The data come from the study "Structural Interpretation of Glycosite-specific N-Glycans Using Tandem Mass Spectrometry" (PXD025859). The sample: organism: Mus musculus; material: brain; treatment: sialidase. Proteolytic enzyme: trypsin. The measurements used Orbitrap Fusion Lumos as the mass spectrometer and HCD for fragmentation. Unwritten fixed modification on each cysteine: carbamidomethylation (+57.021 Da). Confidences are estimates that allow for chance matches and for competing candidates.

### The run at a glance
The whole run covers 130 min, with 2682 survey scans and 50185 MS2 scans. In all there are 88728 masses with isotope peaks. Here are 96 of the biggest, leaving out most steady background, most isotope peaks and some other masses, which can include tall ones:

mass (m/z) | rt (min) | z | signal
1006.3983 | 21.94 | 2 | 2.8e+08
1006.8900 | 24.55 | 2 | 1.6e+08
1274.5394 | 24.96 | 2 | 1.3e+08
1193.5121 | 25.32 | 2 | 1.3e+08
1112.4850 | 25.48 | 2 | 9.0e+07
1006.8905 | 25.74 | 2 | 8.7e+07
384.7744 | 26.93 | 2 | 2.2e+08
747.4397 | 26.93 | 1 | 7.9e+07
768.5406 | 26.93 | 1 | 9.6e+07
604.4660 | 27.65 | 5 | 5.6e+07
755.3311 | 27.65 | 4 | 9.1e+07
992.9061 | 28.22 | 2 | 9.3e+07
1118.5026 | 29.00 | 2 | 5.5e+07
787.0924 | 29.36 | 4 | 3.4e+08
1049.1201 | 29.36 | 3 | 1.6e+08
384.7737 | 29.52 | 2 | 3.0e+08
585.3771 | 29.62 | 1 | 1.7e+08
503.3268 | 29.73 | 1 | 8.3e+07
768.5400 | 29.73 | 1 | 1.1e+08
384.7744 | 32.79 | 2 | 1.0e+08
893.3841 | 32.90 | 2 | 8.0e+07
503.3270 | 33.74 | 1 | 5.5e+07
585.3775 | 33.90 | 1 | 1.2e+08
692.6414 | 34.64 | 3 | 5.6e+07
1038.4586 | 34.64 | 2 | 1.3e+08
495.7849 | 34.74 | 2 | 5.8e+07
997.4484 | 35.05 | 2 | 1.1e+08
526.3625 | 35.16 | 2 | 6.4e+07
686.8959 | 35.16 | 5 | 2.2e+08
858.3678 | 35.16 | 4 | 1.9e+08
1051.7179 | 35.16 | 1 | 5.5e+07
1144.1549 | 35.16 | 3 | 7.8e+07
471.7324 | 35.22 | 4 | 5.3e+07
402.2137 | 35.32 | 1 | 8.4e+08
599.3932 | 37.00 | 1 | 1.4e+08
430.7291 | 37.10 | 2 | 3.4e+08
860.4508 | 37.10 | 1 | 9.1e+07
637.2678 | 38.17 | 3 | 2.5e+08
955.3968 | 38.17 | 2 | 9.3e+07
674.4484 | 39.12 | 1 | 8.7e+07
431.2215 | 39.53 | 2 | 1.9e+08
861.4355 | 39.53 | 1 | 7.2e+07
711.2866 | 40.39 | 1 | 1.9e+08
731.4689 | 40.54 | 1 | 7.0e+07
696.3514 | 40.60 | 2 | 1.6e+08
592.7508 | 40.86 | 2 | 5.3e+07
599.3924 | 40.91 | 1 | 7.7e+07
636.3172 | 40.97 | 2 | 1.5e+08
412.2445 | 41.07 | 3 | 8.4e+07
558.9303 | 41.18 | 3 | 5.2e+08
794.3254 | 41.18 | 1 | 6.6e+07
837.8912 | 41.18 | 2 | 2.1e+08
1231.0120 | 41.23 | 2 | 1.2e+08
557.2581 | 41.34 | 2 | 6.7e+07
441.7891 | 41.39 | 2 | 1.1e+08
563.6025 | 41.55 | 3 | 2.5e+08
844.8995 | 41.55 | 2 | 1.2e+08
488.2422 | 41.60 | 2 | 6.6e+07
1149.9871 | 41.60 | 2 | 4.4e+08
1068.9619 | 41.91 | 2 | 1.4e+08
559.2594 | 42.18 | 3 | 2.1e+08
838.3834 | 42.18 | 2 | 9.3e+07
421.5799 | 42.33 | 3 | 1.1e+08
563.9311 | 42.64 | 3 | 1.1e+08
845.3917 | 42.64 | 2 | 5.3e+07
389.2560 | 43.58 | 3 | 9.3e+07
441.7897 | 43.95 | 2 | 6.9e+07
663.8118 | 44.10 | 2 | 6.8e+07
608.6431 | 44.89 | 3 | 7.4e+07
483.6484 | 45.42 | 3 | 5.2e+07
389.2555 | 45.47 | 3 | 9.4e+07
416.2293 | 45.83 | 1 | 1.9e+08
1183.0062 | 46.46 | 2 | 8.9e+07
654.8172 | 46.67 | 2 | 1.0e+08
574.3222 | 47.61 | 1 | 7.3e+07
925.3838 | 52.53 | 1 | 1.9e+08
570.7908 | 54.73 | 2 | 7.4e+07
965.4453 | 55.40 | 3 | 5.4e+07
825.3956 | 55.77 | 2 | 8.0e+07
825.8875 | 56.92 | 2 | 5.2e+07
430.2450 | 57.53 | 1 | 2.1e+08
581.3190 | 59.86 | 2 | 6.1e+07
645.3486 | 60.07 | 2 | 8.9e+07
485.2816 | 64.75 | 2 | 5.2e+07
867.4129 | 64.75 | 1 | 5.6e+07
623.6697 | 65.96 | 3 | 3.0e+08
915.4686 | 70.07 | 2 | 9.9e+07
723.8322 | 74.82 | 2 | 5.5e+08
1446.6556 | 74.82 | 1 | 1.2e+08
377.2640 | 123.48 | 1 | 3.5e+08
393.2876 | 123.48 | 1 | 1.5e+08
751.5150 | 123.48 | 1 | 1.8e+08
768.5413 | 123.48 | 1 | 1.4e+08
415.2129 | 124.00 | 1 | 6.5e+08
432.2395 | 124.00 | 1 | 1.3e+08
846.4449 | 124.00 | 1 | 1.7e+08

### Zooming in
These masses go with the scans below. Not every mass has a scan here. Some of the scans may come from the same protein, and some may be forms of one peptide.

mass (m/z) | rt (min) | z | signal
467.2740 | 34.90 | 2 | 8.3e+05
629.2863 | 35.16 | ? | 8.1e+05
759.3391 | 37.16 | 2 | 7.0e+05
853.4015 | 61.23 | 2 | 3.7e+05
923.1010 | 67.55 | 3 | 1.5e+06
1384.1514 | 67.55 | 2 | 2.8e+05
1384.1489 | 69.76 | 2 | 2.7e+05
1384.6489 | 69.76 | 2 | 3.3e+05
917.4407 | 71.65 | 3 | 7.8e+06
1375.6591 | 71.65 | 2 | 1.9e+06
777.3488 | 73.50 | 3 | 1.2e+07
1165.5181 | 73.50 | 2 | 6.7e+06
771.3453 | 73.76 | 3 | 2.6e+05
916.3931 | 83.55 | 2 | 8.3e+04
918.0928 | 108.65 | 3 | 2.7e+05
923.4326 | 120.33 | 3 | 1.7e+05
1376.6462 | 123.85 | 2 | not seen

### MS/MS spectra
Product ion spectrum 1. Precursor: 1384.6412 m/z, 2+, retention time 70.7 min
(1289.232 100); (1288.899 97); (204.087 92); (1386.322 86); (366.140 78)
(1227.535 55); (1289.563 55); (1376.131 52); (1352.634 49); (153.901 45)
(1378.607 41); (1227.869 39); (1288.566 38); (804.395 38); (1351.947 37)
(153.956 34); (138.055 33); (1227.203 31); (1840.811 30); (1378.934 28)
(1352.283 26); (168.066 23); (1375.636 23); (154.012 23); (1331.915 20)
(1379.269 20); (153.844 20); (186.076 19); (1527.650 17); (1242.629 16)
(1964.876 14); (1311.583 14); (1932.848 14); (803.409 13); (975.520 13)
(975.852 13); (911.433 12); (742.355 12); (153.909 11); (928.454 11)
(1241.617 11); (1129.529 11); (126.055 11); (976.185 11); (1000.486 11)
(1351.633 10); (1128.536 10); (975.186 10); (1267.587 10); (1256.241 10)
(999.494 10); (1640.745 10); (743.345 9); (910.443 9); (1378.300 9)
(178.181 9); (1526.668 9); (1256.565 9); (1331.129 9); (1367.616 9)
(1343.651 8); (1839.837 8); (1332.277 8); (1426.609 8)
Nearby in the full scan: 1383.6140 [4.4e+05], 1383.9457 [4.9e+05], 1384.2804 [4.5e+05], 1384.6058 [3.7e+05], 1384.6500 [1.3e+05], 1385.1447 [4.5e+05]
Assigned peaks:
ion	m/z
y7	804.395
y11	1311.583
y12	1426.609
y13	1527.650
y14	1640.745
y16	1840.811
y22^2+	1267.587
b6	742.355
b8	928.454
b9	999.494
b10	1128.536
b11	1241.617
b17	1964.876
b8-H2O	910.443
b8-NH3	911.433
precursor-CH4SO^2+	1352.634
precursor-H2O^2+	1375.636
precursor-NH3^2+	1376.131
b11 M+1	1242.629
First choice: AYHEQLSVAEITN(deam)ACFEPANQ(deam)M(ox)VK
Probability: 0.70
Competing matches: AYHEQLSVAEITN(deam)ACFEPAN(deam)QM(ox)VK, 0.15

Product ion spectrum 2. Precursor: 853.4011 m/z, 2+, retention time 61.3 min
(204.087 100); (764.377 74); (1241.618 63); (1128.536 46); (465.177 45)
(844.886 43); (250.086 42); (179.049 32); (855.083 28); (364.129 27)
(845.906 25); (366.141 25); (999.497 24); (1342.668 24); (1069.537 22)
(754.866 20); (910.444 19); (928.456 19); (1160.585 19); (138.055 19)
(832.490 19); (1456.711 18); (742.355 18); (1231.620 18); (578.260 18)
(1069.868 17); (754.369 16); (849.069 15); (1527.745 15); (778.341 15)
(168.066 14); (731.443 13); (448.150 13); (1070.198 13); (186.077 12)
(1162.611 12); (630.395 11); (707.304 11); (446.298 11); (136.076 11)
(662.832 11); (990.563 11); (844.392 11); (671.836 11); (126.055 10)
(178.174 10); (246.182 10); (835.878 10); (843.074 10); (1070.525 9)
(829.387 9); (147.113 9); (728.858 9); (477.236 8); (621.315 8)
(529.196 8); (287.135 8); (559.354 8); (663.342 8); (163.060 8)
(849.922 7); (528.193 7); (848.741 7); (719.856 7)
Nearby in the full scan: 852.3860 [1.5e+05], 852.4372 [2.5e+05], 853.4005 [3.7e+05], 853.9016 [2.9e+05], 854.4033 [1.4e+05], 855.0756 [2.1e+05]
Assigned peaks:
ion	m/z
y1	179.049
y2	250.086
y3	364.129
y4	465.177
y5	578.260
y6	707.304
y7	778.341
b6	742.355
b7	829.387
b8	928.456
b9	999.497
b10	1128.536
b11	1241.618
b11^2+	621.315
b12	1342.668
b12^2+	671.836
b13	1456.711
b13^2+	728.858
b14	1527.745
b14^2+	764.377
y4-NH3	448.150
b8-H2O	910.444
b12-H2O^2+	662.832
b13-H2O^2+	719.856
precursor-H2O^2+	844.392
precursor-NH3^2+	844.886
internal TNA	287.135
Imm-Y	136.076
First choice: AYHEQLSVAEITNAC
Probability: 0.99

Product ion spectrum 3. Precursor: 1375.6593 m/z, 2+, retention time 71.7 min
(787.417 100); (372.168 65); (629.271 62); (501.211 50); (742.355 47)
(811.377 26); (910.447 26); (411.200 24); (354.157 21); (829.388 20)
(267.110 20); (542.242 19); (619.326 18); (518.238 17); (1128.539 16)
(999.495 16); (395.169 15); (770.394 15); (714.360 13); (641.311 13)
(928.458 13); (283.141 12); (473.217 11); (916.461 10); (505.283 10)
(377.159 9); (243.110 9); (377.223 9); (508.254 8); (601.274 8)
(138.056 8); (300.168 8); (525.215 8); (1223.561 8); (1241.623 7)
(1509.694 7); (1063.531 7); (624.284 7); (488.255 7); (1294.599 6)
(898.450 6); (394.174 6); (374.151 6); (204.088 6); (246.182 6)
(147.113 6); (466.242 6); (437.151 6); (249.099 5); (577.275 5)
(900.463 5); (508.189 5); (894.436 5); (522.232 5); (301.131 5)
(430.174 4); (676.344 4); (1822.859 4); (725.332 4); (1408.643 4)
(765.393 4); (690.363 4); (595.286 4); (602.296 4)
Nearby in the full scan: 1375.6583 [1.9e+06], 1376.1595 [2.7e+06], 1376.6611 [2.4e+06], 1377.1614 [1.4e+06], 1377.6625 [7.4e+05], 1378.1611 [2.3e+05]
Against scan 2, this peptide measures about 1044.52 Da heavier. Recurring here: scan 2's b6, b7, b8, b9, b10 and b11. Moved by the same mass: that scan's y1 to 1223.561 (y10 here), y2 to 1294.599 (y11 here), y3 to 1408.643 (y12 here), y4 to 1509.694 (y13 here), y7 to 1822.859 (y16 here).
Assigned peaks:
ion	m/z
y1	147.113
y2	246.182
y3	377.223
y4	505.283
y5	619.326
y6	690.363
y7	787.417
y8	916.461
y9	1063.531
y10	1223.561
y11	1294.599
y12	1408.643
y13	1509.694
y16	1822.859
b3	372.168
b4	501.211
b5	629.271
b6	742.355
b7	829.388
b8	928.458
b9	999.495
b10	1128.539
b11	1241.623
y4-NH3	488.255
y5-NH3	602.296
y7-NH3	770.394
y8-H2O	898.450
b3-H2O	354.157
b6-NH3	725.332
b7-H2O	811.377
b8-H2O	910.447
a4	473.217
a5	601.274
a6	714.360
a8	900.463
internal NQ	243.110
internal HE-H2O	249.099
internal HE	267.110
internal PAN	283.141
internal YH	301.131
internal NQM	374.151
internal HEQ-H2O	377.159
internal HEQ	395.169
internal PANQ	411.200
internal YHE	430.174
internal CFE	437.151
internal ACFE	508.189
internal HEQL	508.254
internal PANQM	542.242
internal PANQMV	641.311
First choice: AYHEQLSVAEITNACFEPANQMVK
Probability: 0.99

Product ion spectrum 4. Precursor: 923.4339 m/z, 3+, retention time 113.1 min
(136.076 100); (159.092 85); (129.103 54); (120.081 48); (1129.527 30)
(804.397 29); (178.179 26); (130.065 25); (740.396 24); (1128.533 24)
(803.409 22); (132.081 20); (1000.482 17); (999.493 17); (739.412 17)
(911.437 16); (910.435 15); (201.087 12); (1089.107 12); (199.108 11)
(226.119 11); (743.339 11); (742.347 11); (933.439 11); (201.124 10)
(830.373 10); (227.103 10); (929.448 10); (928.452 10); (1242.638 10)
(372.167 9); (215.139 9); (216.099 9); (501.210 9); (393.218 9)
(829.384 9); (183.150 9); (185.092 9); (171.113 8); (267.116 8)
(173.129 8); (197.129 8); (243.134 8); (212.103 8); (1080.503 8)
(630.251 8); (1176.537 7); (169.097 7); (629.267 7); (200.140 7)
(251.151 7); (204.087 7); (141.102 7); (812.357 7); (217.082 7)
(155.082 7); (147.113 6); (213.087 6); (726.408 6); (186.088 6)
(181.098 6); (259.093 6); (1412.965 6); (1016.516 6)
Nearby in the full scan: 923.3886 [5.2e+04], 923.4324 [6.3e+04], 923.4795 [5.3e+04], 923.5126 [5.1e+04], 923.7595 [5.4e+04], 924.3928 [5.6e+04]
Assigned peaks:
ion	m/z
y1	147.113
y3	393.218
y7	804.397
y8	933.439
y9	1080.503
b3	372.167
b4	501.210
b5	629.267
b6	742.347
b7	829.384
b8	928.452
b9	999.493
b10	1128.533
y1-H2O	129.103
y7-CH4SO	740.396
y10-CH4SO	1176.537
b7-NH3	812.357
b8-H2O	910.435
Imm-F	120.081
Imm-Y	136.076
b8-H2O M+1	911.437
b8 M+1	929.448
b10 M+1	1129.527
First choice: AYHEQLSVAEITNACFEPAN(deam)QM(ox)VK with an M+1 precursor
Probability: 0.80

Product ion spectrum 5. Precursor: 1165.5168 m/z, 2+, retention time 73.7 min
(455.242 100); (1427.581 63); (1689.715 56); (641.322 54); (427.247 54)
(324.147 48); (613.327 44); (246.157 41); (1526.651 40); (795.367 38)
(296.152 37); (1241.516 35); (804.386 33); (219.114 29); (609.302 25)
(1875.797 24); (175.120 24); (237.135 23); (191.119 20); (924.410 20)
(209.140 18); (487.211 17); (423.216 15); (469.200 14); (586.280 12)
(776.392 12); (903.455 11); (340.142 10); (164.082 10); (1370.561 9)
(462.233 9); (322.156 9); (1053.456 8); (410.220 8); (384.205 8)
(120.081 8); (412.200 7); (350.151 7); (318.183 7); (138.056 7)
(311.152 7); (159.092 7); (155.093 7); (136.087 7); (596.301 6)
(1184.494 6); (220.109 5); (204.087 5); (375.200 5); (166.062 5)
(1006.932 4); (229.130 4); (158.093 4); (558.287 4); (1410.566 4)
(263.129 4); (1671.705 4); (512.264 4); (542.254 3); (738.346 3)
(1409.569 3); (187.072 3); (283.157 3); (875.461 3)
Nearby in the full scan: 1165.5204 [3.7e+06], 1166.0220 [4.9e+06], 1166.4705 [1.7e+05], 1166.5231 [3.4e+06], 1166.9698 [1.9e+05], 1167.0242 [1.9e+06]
Assigned peaks:
ion	m/z
y1	175.120
y2	246.157
y3	375.200
y4	462.233
y5	609.302
y6	738.346
y7	795.367
y8	924.410
y9	1053.456
y10	1184.494
y11	1241.516
y12	1370.561
y13	1427.581
y14	1526.651
y15	1689.715
y16	1875.797
y17^2+	1006.932
b2	219.114
b3	318.183
b4	455.242
b5	641.322
b6	804.386
b7	903.455
y1-NH3	158.093
y2-NH3	229.130
y13-H2O	1409.569
y13-NH3	1410.566
y15-H2O	1671.705
a2	191.119
a4	427.247
a5	613.327
a6	776.392
a7	875.461
internal GE	187.072
internal VH-CO	209.140
internal VH	237.135
internal HW-CO	296.152
internal WY-CO	322.156
internal HW	324.147
internal WY	350.151
internal FVH	384.205
internal VHW	423.216
internal HWY	487.211
internal VHWY	586.280
Imm-F	120.081
Imm-W	159.092
First choice: AFVHWYVGEGMEEGEFSEAR
Probability: 0.99

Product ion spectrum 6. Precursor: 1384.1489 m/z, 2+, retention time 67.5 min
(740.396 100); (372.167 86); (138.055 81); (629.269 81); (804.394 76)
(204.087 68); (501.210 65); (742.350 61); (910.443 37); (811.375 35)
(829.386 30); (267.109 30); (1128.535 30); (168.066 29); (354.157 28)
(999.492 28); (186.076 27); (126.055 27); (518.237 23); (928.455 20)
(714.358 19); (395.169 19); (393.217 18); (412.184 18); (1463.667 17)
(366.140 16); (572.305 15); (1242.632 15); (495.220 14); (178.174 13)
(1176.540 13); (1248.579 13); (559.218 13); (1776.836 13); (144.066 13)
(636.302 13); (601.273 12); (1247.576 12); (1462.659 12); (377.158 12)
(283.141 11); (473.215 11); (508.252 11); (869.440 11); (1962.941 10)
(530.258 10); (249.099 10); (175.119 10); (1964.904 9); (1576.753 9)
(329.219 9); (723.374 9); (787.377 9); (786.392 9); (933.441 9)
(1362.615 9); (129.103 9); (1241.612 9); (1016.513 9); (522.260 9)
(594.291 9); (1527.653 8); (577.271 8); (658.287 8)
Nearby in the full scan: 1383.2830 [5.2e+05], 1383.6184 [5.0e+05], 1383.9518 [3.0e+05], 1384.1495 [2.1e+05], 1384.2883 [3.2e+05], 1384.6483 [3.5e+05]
Against scan 3, this peptide measures about 16.98 Da heavier. The peaks in common include scan 3's b4, b5, b6, b7, b8, b9, b10 and b11. Moved by the same mass: that scan's y4 to 522.260, y5 to 636.302, y7 to 804.394, y8 to 933.441.
Assigned peaks:
ion	m/z
y3	393.217
y4	522.260
y5	636.302
y7	804.394
y8	933.441
b3	372.167
b4	501.210
b5	629.269
b6	742.350
b7	829.386
b8	928.455
b9	999.492
b10	1128.535
b11	1241.612
y1-H2O	129.103
y3-CH4SO	329.219
y5-CH4SO	572.305
y7-CH4SO	740.396
y8-CH4SO	869.440
y9-CH4SO	1016.513
y10-CH4SO	1176.540
y11-CH4SO	1247.576
y13-CH4SO	1462.659
b3-H2O	354.157
b7-H2O	811.375
b8-H2O	910.443
a4	473.215
a5	601.273
a6	714.358
internal HE-H2O	249.099
internal HE	267.109
internal PAN	283.141
internal HEQ-H2O	377.158
internal HEQ	395.169
internal EPAN	412.184
internal HEQL	508.252
internal PANQ(deam)M(ox)	559.218
internal PANQ(deam)M(ox)V	658.287
y11-CH4SO M+1	1248.579
y13-CH4SO M+1	1463.667
First choice: AYHEQLSVAEITNACFEPANQ(deam)M(ox)VK
Probability: 0.98

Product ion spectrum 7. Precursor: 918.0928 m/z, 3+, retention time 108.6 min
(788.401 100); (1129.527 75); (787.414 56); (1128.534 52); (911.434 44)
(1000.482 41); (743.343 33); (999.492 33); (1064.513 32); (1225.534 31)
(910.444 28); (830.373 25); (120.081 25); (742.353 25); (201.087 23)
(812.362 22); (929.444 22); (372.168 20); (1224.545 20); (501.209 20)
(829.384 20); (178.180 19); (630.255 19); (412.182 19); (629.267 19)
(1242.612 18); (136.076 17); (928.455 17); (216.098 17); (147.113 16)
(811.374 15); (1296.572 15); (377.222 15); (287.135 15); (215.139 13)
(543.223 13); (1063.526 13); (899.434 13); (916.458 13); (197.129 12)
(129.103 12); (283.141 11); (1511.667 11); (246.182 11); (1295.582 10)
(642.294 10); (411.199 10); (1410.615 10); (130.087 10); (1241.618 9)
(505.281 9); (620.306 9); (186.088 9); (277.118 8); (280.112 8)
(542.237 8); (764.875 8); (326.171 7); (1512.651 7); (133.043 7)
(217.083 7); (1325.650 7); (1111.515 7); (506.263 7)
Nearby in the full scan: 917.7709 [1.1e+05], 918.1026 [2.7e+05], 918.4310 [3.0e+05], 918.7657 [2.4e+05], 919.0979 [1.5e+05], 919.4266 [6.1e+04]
Assigned peaks:
ion	m/z
y1	147.113
y2	246.182
y3	377.222
y4	506.263
y5	620.306
y7	788.401
y9	1064.513
y10	1224.545
y11	1295.582
y12	1410.615
y13	1511.667
b3	372.168
b4	501.209
b5	629.267
b6	742.353
b7	829.384
b8	928.455
b9	999.492
b10	1128.534
b11	1241.618
b14^2+	764.875
y1-H2O	129.103
y1-NH3	130.087
y8-H2O	899.434
b7-H2O	811.374
b7-NH3	812.362
b8-H2O	910.444
b8-NH3	911.434
b10-NH3	1111.515
b12-NH3	1325.650
internal AN	186.088
internal IT-H2O	197.129
internal AE	201.087
internal IT	215.139
internal TN(deam)	217.083
internal FE	277.118
internal PAN	283.141
internal EPAN	412.182
internal PANQ(deam)M	543.223
internal PANQ(deam)MV	642.294
Imm-F	120.081
Imm-C(cam)	133.043
Imm-Y	136.076
First choice: AYHEQLSVAEITN(deam)ACFEPANQ(deam)MVK
Probability: 0.50
Competing matches: AYHEQLSVAEITN(deam)ACFEPAN(deam)QMVK, 0.40

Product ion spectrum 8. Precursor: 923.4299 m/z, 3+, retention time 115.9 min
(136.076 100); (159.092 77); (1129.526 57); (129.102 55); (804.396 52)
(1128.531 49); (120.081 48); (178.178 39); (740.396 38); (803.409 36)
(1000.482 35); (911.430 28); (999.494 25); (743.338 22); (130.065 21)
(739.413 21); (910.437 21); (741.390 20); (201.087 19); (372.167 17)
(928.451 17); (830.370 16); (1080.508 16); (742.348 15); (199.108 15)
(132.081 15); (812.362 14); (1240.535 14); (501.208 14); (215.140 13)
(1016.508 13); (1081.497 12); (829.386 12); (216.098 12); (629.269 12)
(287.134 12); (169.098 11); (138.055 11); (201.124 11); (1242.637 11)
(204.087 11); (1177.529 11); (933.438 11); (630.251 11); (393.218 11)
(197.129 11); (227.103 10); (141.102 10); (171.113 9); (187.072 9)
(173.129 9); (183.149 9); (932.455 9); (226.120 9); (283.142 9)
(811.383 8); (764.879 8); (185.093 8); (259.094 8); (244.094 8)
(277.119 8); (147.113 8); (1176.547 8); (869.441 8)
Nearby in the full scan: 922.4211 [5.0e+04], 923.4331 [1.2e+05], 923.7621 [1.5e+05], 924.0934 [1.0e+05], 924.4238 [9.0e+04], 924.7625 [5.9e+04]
Assigned peaks:
ion	m/z
y1	147.113
y3	393.218
y7	804.396
y8	933.438
y9	1080.508
y10	1240.535
b3	372.167
b4	501.208
b5	629.269
b6	742.348
b7	829.386
b8	928.451
b9	999.494
b10	1128.531
y1-H2O	129.102
y7-CH4SO	740.396
y8-CH4SO	869.441
y9-CH4SO	1016.508
b7-H2O	811.383
b7-NH3	812.362
b8-H2O	910.437
b8-NH3	911.430
internal TNA	287.134
Imm-F	120.081
Imm-Y	136.076
b10 M+1	1129.526
First choice: AYHEQLSVAEITNACFEPAN(deam)QM(ox)VK with an M+1 precursor
Probability: 0.35
Competing matches: AYHEQLSVAEITN(deam)ACFEPANQ(deam)M(ox)VK, 0.30; AYHEQLSVAEITN(deam)ACFEPAN(deam)QM(ox)VK, 0.20

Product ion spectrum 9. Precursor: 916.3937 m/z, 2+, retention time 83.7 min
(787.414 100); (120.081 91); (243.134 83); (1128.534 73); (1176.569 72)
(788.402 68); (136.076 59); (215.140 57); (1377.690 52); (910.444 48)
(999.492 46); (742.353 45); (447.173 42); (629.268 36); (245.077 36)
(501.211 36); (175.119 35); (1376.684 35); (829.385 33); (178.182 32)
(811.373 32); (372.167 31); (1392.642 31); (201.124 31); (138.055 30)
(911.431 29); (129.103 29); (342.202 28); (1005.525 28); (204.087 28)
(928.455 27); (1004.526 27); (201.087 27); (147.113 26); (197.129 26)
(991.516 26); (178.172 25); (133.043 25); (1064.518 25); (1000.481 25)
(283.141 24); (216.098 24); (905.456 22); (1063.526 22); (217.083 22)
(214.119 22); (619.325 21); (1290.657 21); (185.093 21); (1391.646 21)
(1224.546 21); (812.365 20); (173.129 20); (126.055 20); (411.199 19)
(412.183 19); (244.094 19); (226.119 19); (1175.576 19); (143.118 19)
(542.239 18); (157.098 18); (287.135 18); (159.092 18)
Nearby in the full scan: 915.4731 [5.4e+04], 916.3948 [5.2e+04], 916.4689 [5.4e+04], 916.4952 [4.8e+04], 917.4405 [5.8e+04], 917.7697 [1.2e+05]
Relative to scan 3, the neutral mass is about 918.53 Da lighter. The peaks in common include scan 3's y1, y5, y7 and y9.
Assigned peaks:
ion	m/z
y1	147.113
y5	619.325
y7	787.414
y9	1063.526
b2	243.134
y1-H2O	129.103
a2	215.140
Imm-F	120.081
Imm-C(cam)	133.043
First choice: EIT(ph)NACFEPANQMVK
Probability: 0.60

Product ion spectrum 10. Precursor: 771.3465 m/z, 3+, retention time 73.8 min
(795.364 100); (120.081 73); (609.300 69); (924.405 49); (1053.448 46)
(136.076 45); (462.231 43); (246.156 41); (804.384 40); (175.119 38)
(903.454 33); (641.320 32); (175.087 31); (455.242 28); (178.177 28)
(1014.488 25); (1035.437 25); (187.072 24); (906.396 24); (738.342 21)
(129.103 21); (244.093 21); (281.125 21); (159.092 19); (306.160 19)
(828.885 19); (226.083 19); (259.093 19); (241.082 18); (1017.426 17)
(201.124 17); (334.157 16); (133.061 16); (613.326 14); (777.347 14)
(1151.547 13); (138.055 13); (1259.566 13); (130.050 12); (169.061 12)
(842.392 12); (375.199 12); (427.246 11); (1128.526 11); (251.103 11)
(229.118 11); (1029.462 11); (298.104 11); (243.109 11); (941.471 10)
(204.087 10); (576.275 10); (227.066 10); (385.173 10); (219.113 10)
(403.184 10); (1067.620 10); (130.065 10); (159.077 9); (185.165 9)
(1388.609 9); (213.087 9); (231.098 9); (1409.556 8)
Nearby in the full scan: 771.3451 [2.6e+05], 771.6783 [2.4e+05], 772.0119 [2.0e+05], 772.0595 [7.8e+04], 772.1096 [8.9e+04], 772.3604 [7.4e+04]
Relative to scan 5, the neutral mass is about 18.00 Da lighter. Shared peaks include scan 5's y2, y3, y4, y5, y6, y7, y8 and y9. Shifted by that mass: scan 5's y13 to 1409.556.
Assigned peaks:
ion	m/z
y1	175.119
y2	246.156
y3	375.199
y4	462.231
y5	609.300
y6	738.342
y7	795.364
y8	924.405
y9	1053.448
y13	1409.556
b2	219.113
b4	455.242
b5	641.320
b6	804.384
b7	903.454
b10	1128.526
b11	1259.566
b12	1388.609
y7-H2O	777.347
y8-H2O	906.396
y9-H2O	1035.437
a4	427.246
a5	613.326
internal EG-CO	159.077
internal GE(-h2o)	169.061
internal EG	187.072
internal GE(-h2o)G	226.083
internal EE-CO	231.098
internal EE-H2O	241.082
internal EE	259.093
Imm-F	120.081
Imm-Y	136.076
Imm-W	159.092
First choice: AFVHWYVGE(-h2o)GMEEGEFSEAR
Probability: 0.85

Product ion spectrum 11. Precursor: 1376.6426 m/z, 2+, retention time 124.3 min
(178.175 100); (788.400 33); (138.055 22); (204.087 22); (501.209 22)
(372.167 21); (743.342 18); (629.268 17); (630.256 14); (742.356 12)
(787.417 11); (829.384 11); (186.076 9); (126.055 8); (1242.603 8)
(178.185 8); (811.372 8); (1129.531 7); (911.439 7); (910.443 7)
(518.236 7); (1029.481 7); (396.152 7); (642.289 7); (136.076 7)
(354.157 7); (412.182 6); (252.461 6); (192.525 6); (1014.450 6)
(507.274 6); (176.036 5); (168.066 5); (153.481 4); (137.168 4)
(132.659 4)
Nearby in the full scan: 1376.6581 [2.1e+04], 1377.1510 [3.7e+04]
Assigned peaks:
ion	m/z
y7	788.400
b3	372.167
b4	501.209
b5	630.256
b6	743.342
b10	1129.531
b11	1242.603
b3-H2O	354.157
b8-H2O	911.439
internal HEQ(deam)	396.152
internal EPAN	412.182
internal PANQ(deam)MV	642.289
Imm-Y	136.076
First choice: AYHEQ(deam)LSVAEITNACFEPANQ(deam)MVK
Probability: 0.20
Competing matches: AYHEQLSVAEITNACFEPAN(deam)QMVK with an M+1 precursor, 0.10; AYHEQLSVAEITN(deam)ACFEPANQ(deam)MVK, 0.10; AYHEQ(deam)LSVAEITNACFEPAN(deam)QMVK, 0.05

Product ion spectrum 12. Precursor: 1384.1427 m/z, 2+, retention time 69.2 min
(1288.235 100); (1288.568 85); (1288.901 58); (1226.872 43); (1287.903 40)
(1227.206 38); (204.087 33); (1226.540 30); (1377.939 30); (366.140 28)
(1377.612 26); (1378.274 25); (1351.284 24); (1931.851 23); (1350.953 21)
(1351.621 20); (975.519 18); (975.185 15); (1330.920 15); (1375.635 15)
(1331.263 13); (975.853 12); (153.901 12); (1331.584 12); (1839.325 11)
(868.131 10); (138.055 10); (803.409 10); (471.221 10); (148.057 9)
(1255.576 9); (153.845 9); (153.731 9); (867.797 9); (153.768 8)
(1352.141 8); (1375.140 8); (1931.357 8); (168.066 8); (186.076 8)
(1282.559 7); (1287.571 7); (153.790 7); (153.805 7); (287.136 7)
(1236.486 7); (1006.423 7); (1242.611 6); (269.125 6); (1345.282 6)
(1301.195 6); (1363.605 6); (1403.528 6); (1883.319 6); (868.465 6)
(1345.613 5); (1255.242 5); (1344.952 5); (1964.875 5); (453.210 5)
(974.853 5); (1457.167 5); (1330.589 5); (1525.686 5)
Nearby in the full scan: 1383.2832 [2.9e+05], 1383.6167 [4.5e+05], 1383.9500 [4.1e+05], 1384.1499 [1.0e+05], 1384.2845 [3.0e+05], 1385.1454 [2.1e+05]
Assigned peaks: no ion series assigned
First choice: not identified

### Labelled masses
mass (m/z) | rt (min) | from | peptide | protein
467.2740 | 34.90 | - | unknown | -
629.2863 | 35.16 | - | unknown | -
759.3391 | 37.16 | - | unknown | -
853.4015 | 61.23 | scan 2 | AYHEQLSVAEITNAC | Tuba1a (or a close relative)
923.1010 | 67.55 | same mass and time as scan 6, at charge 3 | AYHEQLSVAEITNACFEPANQ(deam)M(ox)VK | Tuba1a (or a close relative)
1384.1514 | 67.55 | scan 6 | AYHEQLSVAEITNACFEPANQ(deam)M(ox)VK | Tuba1a (or a close relative)
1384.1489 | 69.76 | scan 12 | unknown | -
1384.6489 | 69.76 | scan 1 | AYHEQLSVAEITN(deam)ACFEPANQ(deam)M(ox)VK (site uncertain) | Tuba1a (or a close relative)
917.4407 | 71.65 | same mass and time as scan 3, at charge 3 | AYHEQLSVAEITNACFEPANQMVK | Tuba1a (or a close relative)
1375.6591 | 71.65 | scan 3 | AYHEQLSVAEITNACFEPANQMVK | Tuba1a (or a close relative)
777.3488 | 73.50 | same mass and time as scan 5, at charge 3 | AFVHWYVGEGMEEGEFSEAR | Tuba1a (or a close relative)
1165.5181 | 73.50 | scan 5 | AFVHWYVGEGMEEGEFSEAR | Tuba1a (or a close relative)
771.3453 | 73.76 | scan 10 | AFVHWYVGE(-h2o)GMEEGEFSEAR | Tuba1a (or a close relative)
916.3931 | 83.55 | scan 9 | EIT(ph)NACFEPANQMVK (uncertain) | Tuba1a (or a close relative), if the peptide is right
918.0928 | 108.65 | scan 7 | AYHEQLSVAEITN(deam)ACFEPANQ(deam)MVK (site uncertain) | Tuba1a (or a close relative)
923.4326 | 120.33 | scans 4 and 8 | AYHEQLSVAEITNACFEPAN(deam)QM(ox)VK with an M+1 precursor (uncertain) | Tuba1a (or a close relative), if the peptide is right
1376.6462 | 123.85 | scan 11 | AYHEQ(deam)LSVAEITNACFEPANQ(deam)MVK (only a guess) | Tuba1a (or a close relative), if the peptide is right

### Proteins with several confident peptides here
- Scans 1, 2, 3, 5, 6, 7, 8 and 10: 3 peptides of Tubulin alpha-1A chain (Tuba1a, P68369). These scans cover residues 281-304 and 403-422 of its 451 residues. Each could also come from a close relative. Scans 4, 9 and 11 may belong here too.